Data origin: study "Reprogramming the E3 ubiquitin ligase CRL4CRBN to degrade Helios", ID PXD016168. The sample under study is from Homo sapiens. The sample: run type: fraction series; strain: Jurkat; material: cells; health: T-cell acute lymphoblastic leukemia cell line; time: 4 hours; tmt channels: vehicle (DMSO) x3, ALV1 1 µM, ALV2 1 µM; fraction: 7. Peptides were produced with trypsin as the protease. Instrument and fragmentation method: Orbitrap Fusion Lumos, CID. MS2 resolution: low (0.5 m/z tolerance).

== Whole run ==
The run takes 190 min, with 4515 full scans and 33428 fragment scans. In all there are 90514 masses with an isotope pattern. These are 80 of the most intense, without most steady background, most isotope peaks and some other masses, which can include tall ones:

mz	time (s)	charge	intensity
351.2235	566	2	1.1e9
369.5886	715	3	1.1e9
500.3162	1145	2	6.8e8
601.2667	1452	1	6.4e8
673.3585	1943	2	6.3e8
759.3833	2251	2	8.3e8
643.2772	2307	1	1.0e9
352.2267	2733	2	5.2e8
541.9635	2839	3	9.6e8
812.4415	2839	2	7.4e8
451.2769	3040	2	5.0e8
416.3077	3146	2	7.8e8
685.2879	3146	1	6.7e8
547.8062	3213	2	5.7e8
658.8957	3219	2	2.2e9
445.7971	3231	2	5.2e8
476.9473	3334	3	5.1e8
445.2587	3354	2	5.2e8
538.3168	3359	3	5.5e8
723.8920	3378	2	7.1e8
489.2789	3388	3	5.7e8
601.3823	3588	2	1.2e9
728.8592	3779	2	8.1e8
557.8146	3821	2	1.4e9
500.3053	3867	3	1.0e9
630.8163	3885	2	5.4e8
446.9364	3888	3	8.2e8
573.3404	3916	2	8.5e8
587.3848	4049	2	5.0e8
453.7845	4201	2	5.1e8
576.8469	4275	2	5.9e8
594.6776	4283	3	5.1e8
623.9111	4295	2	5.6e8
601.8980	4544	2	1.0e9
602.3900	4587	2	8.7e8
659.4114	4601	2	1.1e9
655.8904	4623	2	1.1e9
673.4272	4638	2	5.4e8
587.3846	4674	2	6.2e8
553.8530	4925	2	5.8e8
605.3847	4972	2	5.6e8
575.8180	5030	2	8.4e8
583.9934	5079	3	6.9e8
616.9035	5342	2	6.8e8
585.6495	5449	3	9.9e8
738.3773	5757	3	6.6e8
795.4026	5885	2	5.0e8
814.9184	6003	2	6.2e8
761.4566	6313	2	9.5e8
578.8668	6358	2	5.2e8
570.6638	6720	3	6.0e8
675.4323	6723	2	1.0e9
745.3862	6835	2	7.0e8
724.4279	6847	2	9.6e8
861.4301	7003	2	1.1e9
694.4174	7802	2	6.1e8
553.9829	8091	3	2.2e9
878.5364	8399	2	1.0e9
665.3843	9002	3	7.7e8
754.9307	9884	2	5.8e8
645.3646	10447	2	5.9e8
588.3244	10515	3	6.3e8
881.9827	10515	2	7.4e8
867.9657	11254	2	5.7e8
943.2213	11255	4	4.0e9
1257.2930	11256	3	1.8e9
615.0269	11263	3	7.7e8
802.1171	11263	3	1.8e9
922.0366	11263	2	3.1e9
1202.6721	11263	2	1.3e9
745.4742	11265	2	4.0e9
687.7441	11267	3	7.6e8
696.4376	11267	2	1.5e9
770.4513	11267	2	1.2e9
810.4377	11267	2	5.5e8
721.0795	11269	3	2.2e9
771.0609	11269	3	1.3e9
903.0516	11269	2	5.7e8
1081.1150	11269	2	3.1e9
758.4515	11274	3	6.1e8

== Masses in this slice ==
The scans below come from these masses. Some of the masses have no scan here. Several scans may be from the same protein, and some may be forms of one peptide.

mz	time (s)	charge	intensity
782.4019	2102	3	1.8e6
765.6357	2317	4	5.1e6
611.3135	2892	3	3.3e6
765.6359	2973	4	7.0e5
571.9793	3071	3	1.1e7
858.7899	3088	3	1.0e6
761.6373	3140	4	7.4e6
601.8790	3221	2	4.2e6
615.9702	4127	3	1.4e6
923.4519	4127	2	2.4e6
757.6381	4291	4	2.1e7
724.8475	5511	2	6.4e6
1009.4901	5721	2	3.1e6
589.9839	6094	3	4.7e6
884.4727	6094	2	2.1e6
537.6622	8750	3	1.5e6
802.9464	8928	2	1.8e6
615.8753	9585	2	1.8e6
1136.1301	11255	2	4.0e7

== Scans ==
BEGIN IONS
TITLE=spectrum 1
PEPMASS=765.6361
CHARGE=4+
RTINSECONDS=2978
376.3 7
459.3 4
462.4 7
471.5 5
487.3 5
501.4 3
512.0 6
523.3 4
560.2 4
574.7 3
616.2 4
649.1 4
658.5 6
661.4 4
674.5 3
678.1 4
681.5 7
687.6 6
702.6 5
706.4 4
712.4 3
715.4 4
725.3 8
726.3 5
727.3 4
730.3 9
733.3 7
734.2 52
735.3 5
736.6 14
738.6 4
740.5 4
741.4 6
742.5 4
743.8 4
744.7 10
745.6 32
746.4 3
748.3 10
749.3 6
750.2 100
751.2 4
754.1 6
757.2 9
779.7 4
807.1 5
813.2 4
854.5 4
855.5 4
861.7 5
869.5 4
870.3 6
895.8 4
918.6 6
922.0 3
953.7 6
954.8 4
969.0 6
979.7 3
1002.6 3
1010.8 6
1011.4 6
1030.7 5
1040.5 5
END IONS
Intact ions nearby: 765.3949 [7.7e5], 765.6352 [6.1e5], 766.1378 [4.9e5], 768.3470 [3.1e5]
Ions assigned: 376.3 [y1] | 1040.5 [b7] | 487.3 [b2] | 854.5 [y5] | 523.3 [y2] | 712.4 [b4]
Assignment: (tmt)-EQPQQTVIADHSLSASHM(ox)ETTM(ox)K(tmt) [0.90]

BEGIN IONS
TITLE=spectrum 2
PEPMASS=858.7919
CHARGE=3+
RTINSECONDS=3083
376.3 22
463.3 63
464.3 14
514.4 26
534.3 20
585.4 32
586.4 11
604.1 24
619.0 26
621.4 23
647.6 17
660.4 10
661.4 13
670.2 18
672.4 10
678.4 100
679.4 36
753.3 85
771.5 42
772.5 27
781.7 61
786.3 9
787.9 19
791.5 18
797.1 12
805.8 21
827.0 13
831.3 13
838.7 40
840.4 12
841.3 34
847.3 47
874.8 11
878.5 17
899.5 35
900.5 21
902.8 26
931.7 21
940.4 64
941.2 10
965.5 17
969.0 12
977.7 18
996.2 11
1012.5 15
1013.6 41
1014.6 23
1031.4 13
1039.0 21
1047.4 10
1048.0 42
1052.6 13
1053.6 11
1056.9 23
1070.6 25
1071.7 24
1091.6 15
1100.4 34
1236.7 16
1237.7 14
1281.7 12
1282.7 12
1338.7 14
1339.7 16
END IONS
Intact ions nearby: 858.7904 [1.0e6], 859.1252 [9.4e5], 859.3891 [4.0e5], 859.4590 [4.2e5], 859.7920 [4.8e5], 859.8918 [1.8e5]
Ions assigned: 678.4 [y5] | 463.3 [y2] | 781.7 [y16++] | 771.5 [b6] | 1013.6 [b8] | 838.7 [y17++] | 679.4 [y5 isotope] | 899.5 [b7] | 1100.4 [b23++] | 585.4 [b4] | 772.5 [b6 isotope] | 514.4 [b3] | 902.8 [y18++] | 619.0 [y11++] | 1070.6 [b9] | 621.4 [y4] | 1014.6 [b8 isotope] | 376.3 [y1] | 900.5 [b7 isotope] | 534.3 [y3] | 977.7 [b20++] | 670.2 [b13++] | 791.5 [y6] | 647.6 [y12++] | 965.5 [y8] | 878.5 [y7] | 1236.7 [y11] | 1237.7 [y11 isotope] | 464.3 [y2 isotope] | 1338.7 [b13] | 1052.6 [y9] | 1281.7 [b12] | 586.4 [b4 isotope] | 660.4 [y5-H2O] | 672.4 [b5]
Assignment: (tmt)-NAVASVQNGPGGGPSSSSIGSASK(tmt) [0.99]

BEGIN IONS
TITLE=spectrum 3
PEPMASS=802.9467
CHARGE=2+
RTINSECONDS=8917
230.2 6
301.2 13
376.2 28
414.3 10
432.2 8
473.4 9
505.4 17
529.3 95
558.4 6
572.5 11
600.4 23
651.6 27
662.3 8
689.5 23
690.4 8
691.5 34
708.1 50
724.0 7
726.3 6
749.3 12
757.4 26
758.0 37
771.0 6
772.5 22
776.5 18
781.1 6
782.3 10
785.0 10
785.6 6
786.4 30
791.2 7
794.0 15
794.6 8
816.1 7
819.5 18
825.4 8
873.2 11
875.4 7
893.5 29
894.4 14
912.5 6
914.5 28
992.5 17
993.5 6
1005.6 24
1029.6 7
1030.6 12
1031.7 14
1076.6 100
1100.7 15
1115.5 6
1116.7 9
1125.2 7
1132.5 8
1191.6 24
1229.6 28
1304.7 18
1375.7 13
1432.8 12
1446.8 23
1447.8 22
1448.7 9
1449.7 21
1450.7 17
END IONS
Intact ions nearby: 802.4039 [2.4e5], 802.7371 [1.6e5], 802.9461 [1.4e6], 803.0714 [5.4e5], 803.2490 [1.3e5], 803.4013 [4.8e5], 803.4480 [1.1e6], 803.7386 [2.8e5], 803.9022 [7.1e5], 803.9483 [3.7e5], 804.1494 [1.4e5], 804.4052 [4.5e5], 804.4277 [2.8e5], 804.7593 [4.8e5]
Ions assigned: 1076.6 [y6] | 529.3 [b3] | 691.5 [y3] | 786.4 [b5] | 914.5 [b6] | 1229.6 [b8] | 376.2 [y1] | 1005.6 [y5] | 1191.6 [y7] | 600.4 [b4] | 1304.7 [y8] | 819.5 [y4] | 505.4 [y2] | 794.0 [prec-H2O++] | 1100.7 [b7] | 301.2 [b1] | 414.3 [b2]
Assignment: (tmt)-ALDAWQWEK(tmt) [0.99]

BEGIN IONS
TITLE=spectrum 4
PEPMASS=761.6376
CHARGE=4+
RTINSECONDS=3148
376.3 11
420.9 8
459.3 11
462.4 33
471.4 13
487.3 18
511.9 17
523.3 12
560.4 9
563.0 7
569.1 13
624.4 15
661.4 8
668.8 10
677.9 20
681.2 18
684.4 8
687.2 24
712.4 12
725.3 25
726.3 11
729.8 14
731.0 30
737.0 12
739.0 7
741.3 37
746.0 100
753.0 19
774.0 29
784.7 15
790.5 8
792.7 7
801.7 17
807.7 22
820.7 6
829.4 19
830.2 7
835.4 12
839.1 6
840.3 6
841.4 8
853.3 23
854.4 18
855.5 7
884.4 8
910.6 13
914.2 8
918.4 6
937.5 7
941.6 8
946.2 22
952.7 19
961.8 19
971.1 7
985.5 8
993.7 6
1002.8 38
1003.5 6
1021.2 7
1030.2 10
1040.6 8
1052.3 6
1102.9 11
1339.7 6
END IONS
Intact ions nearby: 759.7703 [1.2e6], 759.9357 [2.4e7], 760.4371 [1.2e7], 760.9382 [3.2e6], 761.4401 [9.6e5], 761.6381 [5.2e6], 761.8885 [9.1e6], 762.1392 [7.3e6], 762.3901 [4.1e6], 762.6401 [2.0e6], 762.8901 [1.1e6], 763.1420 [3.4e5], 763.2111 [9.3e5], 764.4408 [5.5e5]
Relative to scan 1, this peptide measures about 15.99 Da lighter. Shared peaks include scan 1's b2, b4, b7, y1 and y2.
Ions assigned: 1002.8 [y16++] | 741.3 [y11++] | 731.0 [b18+++] | 725.3 [y4] | 687.2 [b17+++] | 853.3 [y21+++ or y13++] | 946.2 [y15++] | 961.8 [b16++] | 487.3 [b2] | 624.4 [y3] | 784.7 [y12++] | 569.1 [y13+++] | 910.6 [y14++] | 712.4 [b4] | 523.3 [y2] | 726.3 [y4 isotope] | 1102.9 [y18++] | 459.3 [a2] | 376.3 [y1] | 668.8 [y16+++] | 1030.2 [b17++] | 985.5 [y6] | 684.4 [y10++ or a4] | 941.6 [b6] | 1040.6 [b7] | 739.0 [b11++] | 1021.2 [b17-H2O++] | 839.1 [b13++] | 1052.3 [y17++] | 1339.7 [b10] | 840.3 [b5]
Assignment: (tmt)-EQPQQTVIADHSLSASHMETTM(ox)K(tmt) [0.99]

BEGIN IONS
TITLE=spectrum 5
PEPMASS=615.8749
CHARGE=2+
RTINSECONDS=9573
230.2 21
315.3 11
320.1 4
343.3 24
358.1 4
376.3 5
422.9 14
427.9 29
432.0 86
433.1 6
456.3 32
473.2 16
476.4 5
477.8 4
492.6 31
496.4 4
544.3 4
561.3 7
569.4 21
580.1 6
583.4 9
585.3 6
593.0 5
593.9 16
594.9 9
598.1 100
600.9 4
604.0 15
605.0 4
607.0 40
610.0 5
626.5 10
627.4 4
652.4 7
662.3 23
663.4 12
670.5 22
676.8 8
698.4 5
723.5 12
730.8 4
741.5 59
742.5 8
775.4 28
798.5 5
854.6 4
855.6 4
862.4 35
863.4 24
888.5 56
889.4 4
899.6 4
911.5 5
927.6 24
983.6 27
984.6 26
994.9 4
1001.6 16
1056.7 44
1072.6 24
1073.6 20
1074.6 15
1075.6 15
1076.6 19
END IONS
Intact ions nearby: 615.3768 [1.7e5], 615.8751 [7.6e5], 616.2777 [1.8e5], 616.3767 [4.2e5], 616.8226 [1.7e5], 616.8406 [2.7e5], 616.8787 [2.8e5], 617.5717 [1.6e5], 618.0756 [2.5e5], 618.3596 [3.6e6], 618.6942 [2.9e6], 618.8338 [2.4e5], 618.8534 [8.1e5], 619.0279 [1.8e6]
Ions assigned: 741.5 [b5] | 888.5 [y7] | 1056.7 [b7] | 607.0 [prec-H2O++] | 456.3 [b2] | 775.4 [y6] | 343.3 [b1] | 927.6 [b6] | 662.3 [y5] | 670.5 [b4] | 569.4 [b3] | 473.2 [y3-NH3] | 723.5 [b5-H2O] | 663.4 [y5 isotope] | 315.3 [a1] | 742.5 [b5 isotope] | 652.4 [b4-H2O] | 561.3 [y4] | 899.6 [a6] | 889.4 [y7 isotope] | 544.3 [y4-NH3]
Assignment: (tmt)-LLITAWER [0.99]

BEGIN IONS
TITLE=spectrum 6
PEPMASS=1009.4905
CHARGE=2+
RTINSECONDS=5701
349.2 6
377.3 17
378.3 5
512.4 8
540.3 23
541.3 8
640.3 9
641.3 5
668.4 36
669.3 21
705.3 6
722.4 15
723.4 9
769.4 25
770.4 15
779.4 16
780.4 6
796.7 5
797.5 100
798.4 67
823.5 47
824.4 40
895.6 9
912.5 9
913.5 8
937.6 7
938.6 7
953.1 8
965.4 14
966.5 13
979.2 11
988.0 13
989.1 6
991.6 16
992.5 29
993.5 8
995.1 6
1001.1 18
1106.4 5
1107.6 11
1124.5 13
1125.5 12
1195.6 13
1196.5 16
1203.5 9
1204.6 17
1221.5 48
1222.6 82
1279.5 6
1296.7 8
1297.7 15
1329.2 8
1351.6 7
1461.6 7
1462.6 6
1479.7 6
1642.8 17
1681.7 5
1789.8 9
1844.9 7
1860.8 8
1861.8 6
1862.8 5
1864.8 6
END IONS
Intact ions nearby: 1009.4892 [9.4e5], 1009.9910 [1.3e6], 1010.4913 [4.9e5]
Ions assigned: 797.5 [b4] | 798.4 [b4 isotope] | 1221.5 [y11] | 823.5 [y7] | 668.4 [b3] | 992.5 [b6-NH3 or y9-NH3] | 769.4 [a4] | 540.3 [b2] | 377.3 [b1] | 1204.6 [y11-NH3] | 779.4 [b4-H2O] | 991.6 [b6-H2O or y9-H2O] | 722.4 [y6] | 1195.6 [b8] | 1124.5 [y10] | 1107.6 [y10-NH3] | 640.3 [a3] | 723.4 [y6 isotope] | 1203.5 [y11-H2O] | 541.3 [b2 isotope] | 512.4 [a2] | 1296.7 [b9] | 1461.6 [y13-NH3] | 1462.6 [y13-NH3 isotope] | 349.2 [a1] | 1279.5 [b9-NH3] | 378.3 [b1 isotope] | 1106.4 [y10-H2O]
Assignment: (tmt)-FYQEPN(deam)GETPSSLYR [0.60]; alternatively anything else [0.40]

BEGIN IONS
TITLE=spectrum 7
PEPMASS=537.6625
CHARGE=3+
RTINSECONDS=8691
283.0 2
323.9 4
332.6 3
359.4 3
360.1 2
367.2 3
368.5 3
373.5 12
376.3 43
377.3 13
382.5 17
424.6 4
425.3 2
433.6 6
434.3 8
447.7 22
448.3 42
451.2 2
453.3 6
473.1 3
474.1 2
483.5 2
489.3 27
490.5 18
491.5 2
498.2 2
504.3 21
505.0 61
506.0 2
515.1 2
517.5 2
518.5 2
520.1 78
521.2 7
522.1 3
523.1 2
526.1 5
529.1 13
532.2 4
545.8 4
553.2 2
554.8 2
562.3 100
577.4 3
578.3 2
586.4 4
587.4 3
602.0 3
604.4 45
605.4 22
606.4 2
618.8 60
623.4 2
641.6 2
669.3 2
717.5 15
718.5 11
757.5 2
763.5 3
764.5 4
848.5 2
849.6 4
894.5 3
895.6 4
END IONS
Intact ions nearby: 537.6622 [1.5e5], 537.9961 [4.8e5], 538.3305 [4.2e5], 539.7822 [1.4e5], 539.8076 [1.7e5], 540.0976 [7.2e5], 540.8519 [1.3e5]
Ions assigned: 562.3 [b8++] | 618.8 [b9++] | 604.4 [y3] | 376.3 [y1] | 489.3 [y2] | 447.7 [b6++] | 605.4 [y3 isotope] | 504.3 [b7++] | 382.5 [b5++] | 717.5 [y4] | 377.3 [y1 isotope] | 373.5 [b5-H2O++] | 586.4 [y3-H2O] | 763.5 [b5] | 367.2 [b1] | 894.5 [b6] | 577.4 [b3] | 848.5 [y5]
Assignment: (tmt)-HPLSVMLDLK(tmt) [0.99]

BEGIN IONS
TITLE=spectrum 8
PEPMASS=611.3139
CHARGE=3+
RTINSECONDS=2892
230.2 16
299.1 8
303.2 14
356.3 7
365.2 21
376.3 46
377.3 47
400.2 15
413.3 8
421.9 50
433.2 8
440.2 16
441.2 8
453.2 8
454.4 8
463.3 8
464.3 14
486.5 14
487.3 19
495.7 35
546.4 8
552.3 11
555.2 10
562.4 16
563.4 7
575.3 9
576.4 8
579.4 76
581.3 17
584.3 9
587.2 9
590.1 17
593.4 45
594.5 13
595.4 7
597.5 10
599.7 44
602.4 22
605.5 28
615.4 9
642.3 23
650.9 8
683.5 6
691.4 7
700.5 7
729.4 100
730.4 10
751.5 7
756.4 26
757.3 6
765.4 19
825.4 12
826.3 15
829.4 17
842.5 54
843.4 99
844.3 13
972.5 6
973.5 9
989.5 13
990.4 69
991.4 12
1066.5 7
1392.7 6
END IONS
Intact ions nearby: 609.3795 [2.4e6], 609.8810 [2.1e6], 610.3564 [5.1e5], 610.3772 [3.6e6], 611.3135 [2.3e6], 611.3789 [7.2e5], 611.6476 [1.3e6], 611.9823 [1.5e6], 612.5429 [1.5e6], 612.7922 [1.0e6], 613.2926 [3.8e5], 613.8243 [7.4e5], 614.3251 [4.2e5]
Ions assigned: 729.4 [b5] | 843.4 [y7] | 990.4 [y8] | 842.5 [b6] | 421.9 [y7++ or b6++] | 495.7 [y8++] | 605.5 [prec-H2O+++] | 756.4 [y6] | 642.3 [y5] | 365.2 [b5++] | 487.3 [b3] | 765.4 [b12++] | 829.4 [b13++] | 440.2 [y3] | 400.2 [b2] | 826.3 [y7-NH3] | 303.2 [y2] | 989.5 [b7] | 844.3 [y7 isotope] | 991.4 [y8 isotope] | 825.4 [y7-H2O or b6-NH3] | 552.3 [y9++] | 730.4 [b5 isotope] | 555.2 [y4] | 615.4 [b4] | 973.5 [y8-NH3] | 757.3 [y6 isotope] | 1392.7 [b11]
Assignment: (tmt)-GLSQNLFSNSDHQR [0.99]

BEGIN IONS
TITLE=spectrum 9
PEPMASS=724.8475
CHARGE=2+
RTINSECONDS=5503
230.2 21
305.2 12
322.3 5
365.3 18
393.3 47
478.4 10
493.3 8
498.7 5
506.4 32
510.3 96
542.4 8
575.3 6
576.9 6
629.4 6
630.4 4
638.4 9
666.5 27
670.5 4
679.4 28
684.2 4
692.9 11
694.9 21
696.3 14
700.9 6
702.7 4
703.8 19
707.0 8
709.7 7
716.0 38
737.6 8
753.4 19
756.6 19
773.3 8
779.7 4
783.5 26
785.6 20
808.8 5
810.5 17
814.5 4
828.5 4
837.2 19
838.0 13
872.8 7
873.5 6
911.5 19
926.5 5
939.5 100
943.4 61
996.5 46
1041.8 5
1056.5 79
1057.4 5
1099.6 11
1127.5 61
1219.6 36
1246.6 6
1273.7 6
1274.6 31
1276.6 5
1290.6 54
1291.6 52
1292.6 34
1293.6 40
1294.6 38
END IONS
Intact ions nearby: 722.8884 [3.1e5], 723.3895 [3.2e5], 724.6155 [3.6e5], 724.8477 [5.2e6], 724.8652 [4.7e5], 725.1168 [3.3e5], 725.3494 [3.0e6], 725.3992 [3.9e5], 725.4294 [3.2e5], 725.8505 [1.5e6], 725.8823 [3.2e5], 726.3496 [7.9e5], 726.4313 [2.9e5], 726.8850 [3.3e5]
Ions assigned: 939.5 [b6] | 510.3 [y4] | 1056.5 [y9] | 943.4 [y8] | 1127.5 [b8] | 393.3 [b1] | 996.5 [b7] | 716.0 [prec-H2O++] | 506.4 [b2] | 1274.6 [b9] | 679.4 [y6-NH3] | 666.5 [b3] | 783.5 [y7] | 753.4 [b4] | 911.5 [a6] | 365.3 [a1] | 810.5 [b5] | 696.3 [y6] | 305.2 [y2-NH3] | 478.4 [a2] | 638.4 [a3] | 493.3 [y4-NH3] | 1246.6 [a9] | 1057.4 [y9 isotope] | 322.3 [y2] | 926.5 [y8-NH3]
Assignment: (tmt)-YLC(cam)SGEGMFR [0.99]

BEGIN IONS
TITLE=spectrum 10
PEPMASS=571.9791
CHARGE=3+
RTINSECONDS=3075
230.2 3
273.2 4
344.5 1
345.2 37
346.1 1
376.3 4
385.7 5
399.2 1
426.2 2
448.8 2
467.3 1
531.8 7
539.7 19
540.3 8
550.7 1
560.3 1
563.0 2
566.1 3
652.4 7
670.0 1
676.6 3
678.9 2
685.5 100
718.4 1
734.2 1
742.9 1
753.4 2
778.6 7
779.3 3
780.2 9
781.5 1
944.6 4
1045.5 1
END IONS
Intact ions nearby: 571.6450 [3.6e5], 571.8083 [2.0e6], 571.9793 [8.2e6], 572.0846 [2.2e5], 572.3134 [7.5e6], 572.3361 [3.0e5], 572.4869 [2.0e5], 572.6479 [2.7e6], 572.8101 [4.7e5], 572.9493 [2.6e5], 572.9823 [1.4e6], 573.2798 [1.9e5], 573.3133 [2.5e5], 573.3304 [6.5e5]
Ions assigned: 685.5 [y9++] | 345.2 [b1] | 531.8 [b7++] | 652.4 [y3] | 385.7 [b5++] | 376.3 [y1] | 944.6 [y5] | 676.6 [y9-H2O++] | 566.1 [prec-H2O+++]
Assignment: (tmt)-DPGRDYELYK(tmt) [0.99]

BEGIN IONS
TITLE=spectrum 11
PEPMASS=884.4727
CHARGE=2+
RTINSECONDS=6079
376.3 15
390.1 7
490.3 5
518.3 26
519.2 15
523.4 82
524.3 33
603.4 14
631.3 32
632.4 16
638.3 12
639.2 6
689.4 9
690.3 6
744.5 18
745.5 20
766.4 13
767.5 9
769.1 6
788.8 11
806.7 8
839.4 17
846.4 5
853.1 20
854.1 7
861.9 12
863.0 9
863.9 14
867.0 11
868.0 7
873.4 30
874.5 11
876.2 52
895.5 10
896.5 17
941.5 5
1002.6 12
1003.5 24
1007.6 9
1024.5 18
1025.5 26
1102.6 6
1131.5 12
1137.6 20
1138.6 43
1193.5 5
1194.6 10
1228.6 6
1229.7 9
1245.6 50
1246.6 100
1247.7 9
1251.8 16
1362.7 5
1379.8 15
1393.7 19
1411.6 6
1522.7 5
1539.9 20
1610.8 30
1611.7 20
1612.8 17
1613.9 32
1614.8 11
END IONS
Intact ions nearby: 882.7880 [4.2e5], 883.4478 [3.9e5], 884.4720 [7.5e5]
Ions assigned: 523.4 [y2] | 1245.6 [b8] | 524.3 [y2 isotope] | 631.3 [b3] | 873.4 [b5] | 518.3 [b2] | 1137.6 [y7] | 744.5 [b4] | 1024.5 [y6] | 632.4 [b3 isotope] | 376.3 [y1] | 603.4 [a3] | 766.4 [y4] | 1002.6 [b6] | 638.3 [y3] | 874.5 [b5 isotope] | 895.5 [y5] | 390.1 [b1] | 1102.6 [a7] | 1228.6 [b8-NH3] | 639.2 [y3 isotope] | 490.3 [a2]
Assignment: (tmt)-C(cam)QILEEQDFK(tmt) [0.99]

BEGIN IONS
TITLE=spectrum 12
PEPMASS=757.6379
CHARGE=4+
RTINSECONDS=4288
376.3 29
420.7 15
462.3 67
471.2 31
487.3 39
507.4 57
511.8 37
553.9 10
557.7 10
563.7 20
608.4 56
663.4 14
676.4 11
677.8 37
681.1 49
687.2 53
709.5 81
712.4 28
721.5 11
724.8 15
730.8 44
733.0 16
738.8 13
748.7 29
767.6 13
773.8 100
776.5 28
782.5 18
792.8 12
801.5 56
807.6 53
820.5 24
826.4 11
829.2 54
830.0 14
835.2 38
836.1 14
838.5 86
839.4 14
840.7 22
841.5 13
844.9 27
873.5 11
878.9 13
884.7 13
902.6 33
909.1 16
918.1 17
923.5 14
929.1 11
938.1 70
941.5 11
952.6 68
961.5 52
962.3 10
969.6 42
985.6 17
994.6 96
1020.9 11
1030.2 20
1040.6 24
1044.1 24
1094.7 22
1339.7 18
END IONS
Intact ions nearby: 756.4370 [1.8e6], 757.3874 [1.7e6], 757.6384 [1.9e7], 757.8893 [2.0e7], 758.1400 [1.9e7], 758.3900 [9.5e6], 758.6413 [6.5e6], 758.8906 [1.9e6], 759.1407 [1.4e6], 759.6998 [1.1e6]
Relative to scan 4, this peptide measures about 16.00 Da lighter. Recurring here: scan 4's b6, b7, b10, b11++, b16++, b17++, b17+++ and y1. Shifted by that mass, divided by the ion's charge: scan 4's y2 to 507.4, y3 to 608.4, y4 to 709.5, y6 to 969.6, y11++ to 733.0.
Ions assigned: 994.6 [y16++] | 838.5 [y5] | 709.5 [y4] | 938.1 [y15++] | 507.4 [y2] | 608.4 [y3] | 687.2 [b17+++] | 807.6 [b20+++] | 961.5 [b16++] | 969.6 [y6] | 487.3 [b2] | 902.6 [y14++] | 376.3 [y1] | 712.4 [b4] | 776.5 [y12++] | 844.9 [y13++] | 1040.6 [b7] | 820.5 [y5-H2O] | 1044.1 [y17++] | 1094.7 [y18++] | 1030.2 [b17++] | 563.7 [y13+++] | 1339.7 [b10] | 782.5 [b12++] | 985.6 [y16-H2O++] | 918.1 [b15++] | 733.0 [y11++] | 909.1 [b15-H2O++] | 663.4 [y16+++] | 839.4 [y5 isotope] | 923.5 [b6-H2O] | 738.8 [b11++] | 941.5 [b6] | 873.5 [b14-H2O++] | 929.1 [y15-H2O++] | 676.4 [y10++] | 553.9 [y7++]
Assignment: (tmt)-EQPQQTVIADHSLSASHMETTMK(tmt) [0.99]

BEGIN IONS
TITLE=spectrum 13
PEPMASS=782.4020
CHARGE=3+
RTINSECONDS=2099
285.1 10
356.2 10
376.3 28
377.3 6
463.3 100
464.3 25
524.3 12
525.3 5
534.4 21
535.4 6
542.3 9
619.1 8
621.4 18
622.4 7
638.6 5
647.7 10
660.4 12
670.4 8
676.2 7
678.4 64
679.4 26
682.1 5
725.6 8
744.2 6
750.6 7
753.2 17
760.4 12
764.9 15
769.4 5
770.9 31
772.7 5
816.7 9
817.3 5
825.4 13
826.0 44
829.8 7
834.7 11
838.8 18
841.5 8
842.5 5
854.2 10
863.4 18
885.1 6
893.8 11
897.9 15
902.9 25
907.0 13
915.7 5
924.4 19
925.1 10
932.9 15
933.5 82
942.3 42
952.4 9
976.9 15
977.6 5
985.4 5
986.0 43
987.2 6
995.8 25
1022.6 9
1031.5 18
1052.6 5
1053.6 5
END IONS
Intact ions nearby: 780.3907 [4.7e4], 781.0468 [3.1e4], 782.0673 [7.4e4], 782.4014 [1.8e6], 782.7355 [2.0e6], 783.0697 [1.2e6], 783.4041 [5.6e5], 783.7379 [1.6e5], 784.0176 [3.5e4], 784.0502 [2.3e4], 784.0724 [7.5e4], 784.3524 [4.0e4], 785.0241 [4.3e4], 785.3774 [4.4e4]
Compared with scan 2, the neutral mass is about 229.17 Da lighter. The peaks in common include that scan's y1, y2, y3, y4, y5, y11++ and y17++. Moved by the same mass: that scan's b3 to 285.1, b4 to 356.2, b6 to 542.3, b7 to 670.4, b9 to 841.5.
Ions assigned: 463.3 [y2] | 678.4 [y5] | 942.3 [b22++] | 376.3 [y1] | 679.4 [y5 isotope] | 995.8 [y20++] | 464.3 [y2 isotope] | 534.4 [y3] | 1031.5 [y21++] | 621.4 [y4] | 838.8 [y17++] | 753.2 [y15++] | 524.3 [b6-H2O] | 660.4 [y5-H2O] | 834.7 [b19++] | 356.2 [b4] | 647.7 [y12++ or b15++] | 285.1 [b3] | 952.4 [y19++] | 542.3 [b6] | 619.1 [y11++] | 670.4 [b7] | 841.5 [b9] | 622.4 [y4 isotope] | 676.2 [y13++] | 377.3 [y1 isotope] | 535.4 [y3 isotope] | 842.5 [b9 isotope] | 977.6 [b11-H2O]
Assignment: NAVASVQNGPGGGPSSSSIGSASK(tmt) [0.99]

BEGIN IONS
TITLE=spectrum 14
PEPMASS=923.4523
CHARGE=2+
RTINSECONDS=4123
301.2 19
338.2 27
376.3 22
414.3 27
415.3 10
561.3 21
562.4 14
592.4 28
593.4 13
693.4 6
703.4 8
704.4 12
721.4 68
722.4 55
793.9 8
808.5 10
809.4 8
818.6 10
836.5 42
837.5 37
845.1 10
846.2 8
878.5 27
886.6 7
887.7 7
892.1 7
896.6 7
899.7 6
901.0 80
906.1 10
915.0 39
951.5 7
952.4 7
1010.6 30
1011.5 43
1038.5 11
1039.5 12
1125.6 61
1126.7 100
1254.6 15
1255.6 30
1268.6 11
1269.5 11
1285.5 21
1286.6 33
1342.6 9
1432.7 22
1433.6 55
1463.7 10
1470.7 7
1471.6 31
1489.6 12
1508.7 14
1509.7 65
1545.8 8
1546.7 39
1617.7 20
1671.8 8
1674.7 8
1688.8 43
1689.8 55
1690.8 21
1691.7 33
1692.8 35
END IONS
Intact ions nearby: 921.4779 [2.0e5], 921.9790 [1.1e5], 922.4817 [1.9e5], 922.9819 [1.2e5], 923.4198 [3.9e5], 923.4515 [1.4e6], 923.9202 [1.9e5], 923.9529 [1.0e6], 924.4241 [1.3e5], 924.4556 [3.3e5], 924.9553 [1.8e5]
Ions assigned: 721.4 [y4 or b4] | 1125.6 [y8] | 836.5 [y5] | 1010.6 [b7] | 592.4 [y3] | 414.3 [b2] | 376.3 [y1] | 1432.7 [y10] | 561.3 [b3] | 1285.5 [y9] | 301.2 [b1] | 1254.6 [b9] | 593.4 [y3 isotope] | 704.4 [y4-NH3 or b4-NH3] | 1268.6 [y9-NH3] | 1038.5 [y7] | 1269.5 [y9-NH3 isotope] | 415.3 [b2 isotope] | 808.5 [b5] | 703.4 [b4-H2O or y4-H2O] | 1545.8 [y11] | 1470.7 [b11] | 951.5 [y6] | 693.4 [a4]
Assignment: (tmt)-ALFC(cam)SSDDESEK(tmt) [0.99]

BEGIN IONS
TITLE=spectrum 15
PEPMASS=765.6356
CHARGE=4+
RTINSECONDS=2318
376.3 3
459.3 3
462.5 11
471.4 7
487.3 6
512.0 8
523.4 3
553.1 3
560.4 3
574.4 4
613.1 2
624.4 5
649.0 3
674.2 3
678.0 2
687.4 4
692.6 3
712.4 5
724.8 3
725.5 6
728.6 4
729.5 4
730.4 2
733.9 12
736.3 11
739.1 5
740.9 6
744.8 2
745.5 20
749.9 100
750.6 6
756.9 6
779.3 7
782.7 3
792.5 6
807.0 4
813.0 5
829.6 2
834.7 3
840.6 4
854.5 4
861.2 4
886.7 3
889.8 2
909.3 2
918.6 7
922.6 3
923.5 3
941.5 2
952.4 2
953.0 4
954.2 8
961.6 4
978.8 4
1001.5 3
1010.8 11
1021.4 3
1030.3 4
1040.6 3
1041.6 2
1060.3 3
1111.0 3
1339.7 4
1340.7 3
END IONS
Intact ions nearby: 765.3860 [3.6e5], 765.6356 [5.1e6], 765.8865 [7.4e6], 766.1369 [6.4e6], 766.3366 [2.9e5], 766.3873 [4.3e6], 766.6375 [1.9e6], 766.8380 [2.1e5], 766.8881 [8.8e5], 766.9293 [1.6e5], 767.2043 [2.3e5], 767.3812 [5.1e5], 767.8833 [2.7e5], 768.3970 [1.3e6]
The same precursor as scan 1, but 11 min earlier. Shared peaks include scan 1's b2, b4, b7, y1, y2 and y5.
Ions assigned: 462.5 [b6-H2O++] | 736.3 [b18+++] | 1010.8 [y16++] | 512.0 [b7-H2O++] | 954.2 [y15++] | 725.5 [y4] | 792.5 [y12++] | 487.3 [b2] | 712.4 [b4] | 624.4 [y3] | 739.1 [b11++] | 854.5 [y5] | 1339.7 [b10] | 961.6 [b16++] | 1040.6 [b7] | 523.4 [y2] | 376.3 [y1] | 1001.5 [y6] | 1340.7 [b10 isotope] | 459.3 [a2] | 1041.6 [b7 isotope] | 941.5 [b6]
Assignment: (tmt)-EQPQQTVIADHSLSASHM(ox)ETTM(ox)K(tmt) [0.99]

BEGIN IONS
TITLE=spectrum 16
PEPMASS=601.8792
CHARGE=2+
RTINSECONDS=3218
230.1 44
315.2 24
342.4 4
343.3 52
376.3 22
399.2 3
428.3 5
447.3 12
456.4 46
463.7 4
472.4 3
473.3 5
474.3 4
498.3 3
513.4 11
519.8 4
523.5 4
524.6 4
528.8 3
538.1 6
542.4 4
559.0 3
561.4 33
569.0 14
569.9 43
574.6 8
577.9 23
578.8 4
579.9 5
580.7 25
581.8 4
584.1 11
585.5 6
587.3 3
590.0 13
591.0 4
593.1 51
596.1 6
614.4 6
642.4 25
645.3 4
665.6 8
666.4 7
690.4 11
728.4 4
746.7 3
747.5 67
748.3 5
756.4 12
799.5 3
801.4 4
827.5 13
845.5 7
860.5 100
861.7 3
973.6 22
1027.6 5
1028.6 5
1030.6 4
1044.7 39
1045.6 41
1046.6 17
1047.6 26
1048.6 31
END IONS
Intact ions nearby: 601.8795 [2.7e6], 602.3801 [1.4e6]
Ions assigned: 860.5 [y6] | 747.5 [y5] | 343.3 [b1] | 593.1 [prec-H2O++] | 456.4 [b2] | 561.4 [y3] | 642.4 [b4] | 315.2 [a1] | 376.3 [y1] | 827.5 [b6] | 447.3 [y2] | 756.4 [b5] | 513.4 [b3] | 690.4 [y4] | 614.4 [a4] | 748.3 [y5 isotope] | 428.3 [a2] | 861.7 [y6 isotope] | 799.5 [a6]
Assignment: (tmt)-ILGENAK(tmt) [0.99]

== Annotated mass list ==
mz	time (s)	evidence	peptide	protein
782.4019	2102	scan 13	NAVASVQNGPGGGPSSSSIGSASK(tmt)	THOC2
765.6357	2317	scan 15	(tmt)-EQPQQTVIADHSLSASHM(ox)ETTM(ox)K(tmt)	THOC5
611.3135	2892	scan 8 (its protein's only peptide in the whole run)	(tmt)-GLSQNLFSNSDHQR	SASS6 (rests on one peptide)
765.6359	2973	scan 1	(tmt)-EQPQQTVIADHSLSASHM(ox)ETTM(ox)K(tmt)	THOC5
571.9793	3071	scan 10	(tmt)-DPGRDYELYK(tmt)	THOC5
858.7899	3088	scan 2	(tmt)-NAVASVQNGPGGGPSSSSIGSASK(tmt)	THOC2
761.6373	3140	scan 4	(tmt)-EQPQQTVIADHSLSASHMETTM(ox)K(tmt)	THOC5
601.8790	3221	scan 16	(tmt)-ILGENAK(tmt)	ASCC3
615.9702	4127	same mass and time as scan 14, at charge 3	(tmt)-ALFC(cam)SSDDESEK(tmt)	PALB2
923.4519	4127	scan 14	(tmt)-ALFC(cam)SSDDESEK(tmt)	PALB2
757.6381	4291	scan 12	(tmt)-EQPQQTVIADHSLSASHMETTMK(tmt)	THOC5
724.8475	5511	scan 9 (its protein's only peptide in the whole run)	(tmt)-YLC(cam)SGEGMFR	RUBCN (rests on one peptide)
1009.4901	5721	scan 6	(tmt)-FYQEPN(deam)GETPSSLYR (uncertain)	THOC2, if the peptide is right
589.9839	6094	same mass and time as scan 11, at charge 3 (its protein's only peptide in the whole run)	(tmt)-C(cam)QILEEQDFK(tmt)	GLMN (rests on one peptide)
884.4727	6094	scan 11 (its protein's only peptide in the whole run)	(tmt)-C(cam)QILEEQDFK(tmt)	GLMN (rests on one peptide)
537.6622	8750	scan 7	(tmt)-HPLSVMLDLK(tmt)	THOC5
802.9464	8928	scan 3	(tmt)-ALDAWQWEK(tmt)	PALB2
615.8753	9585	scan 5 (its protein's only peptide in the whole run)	(tmt)-LLITAWER	DTX1 (rests on one peptide)
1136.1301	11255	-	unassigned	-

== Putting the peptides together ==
- Scans 1, 4, 7, 10, 12 and 15: 3 peptides of THO complex subunit 5 (THOC5, Q13769). These scans cover residues 47-56, 344-353 and 455-477 of its 683 residues.
- Scans 3 and 14: 2 peptides of Partner and localizer of BRCA2 (PALB2, Q86YC2). These scans cover residues 900-908 and 946-957 of its 1186 residues.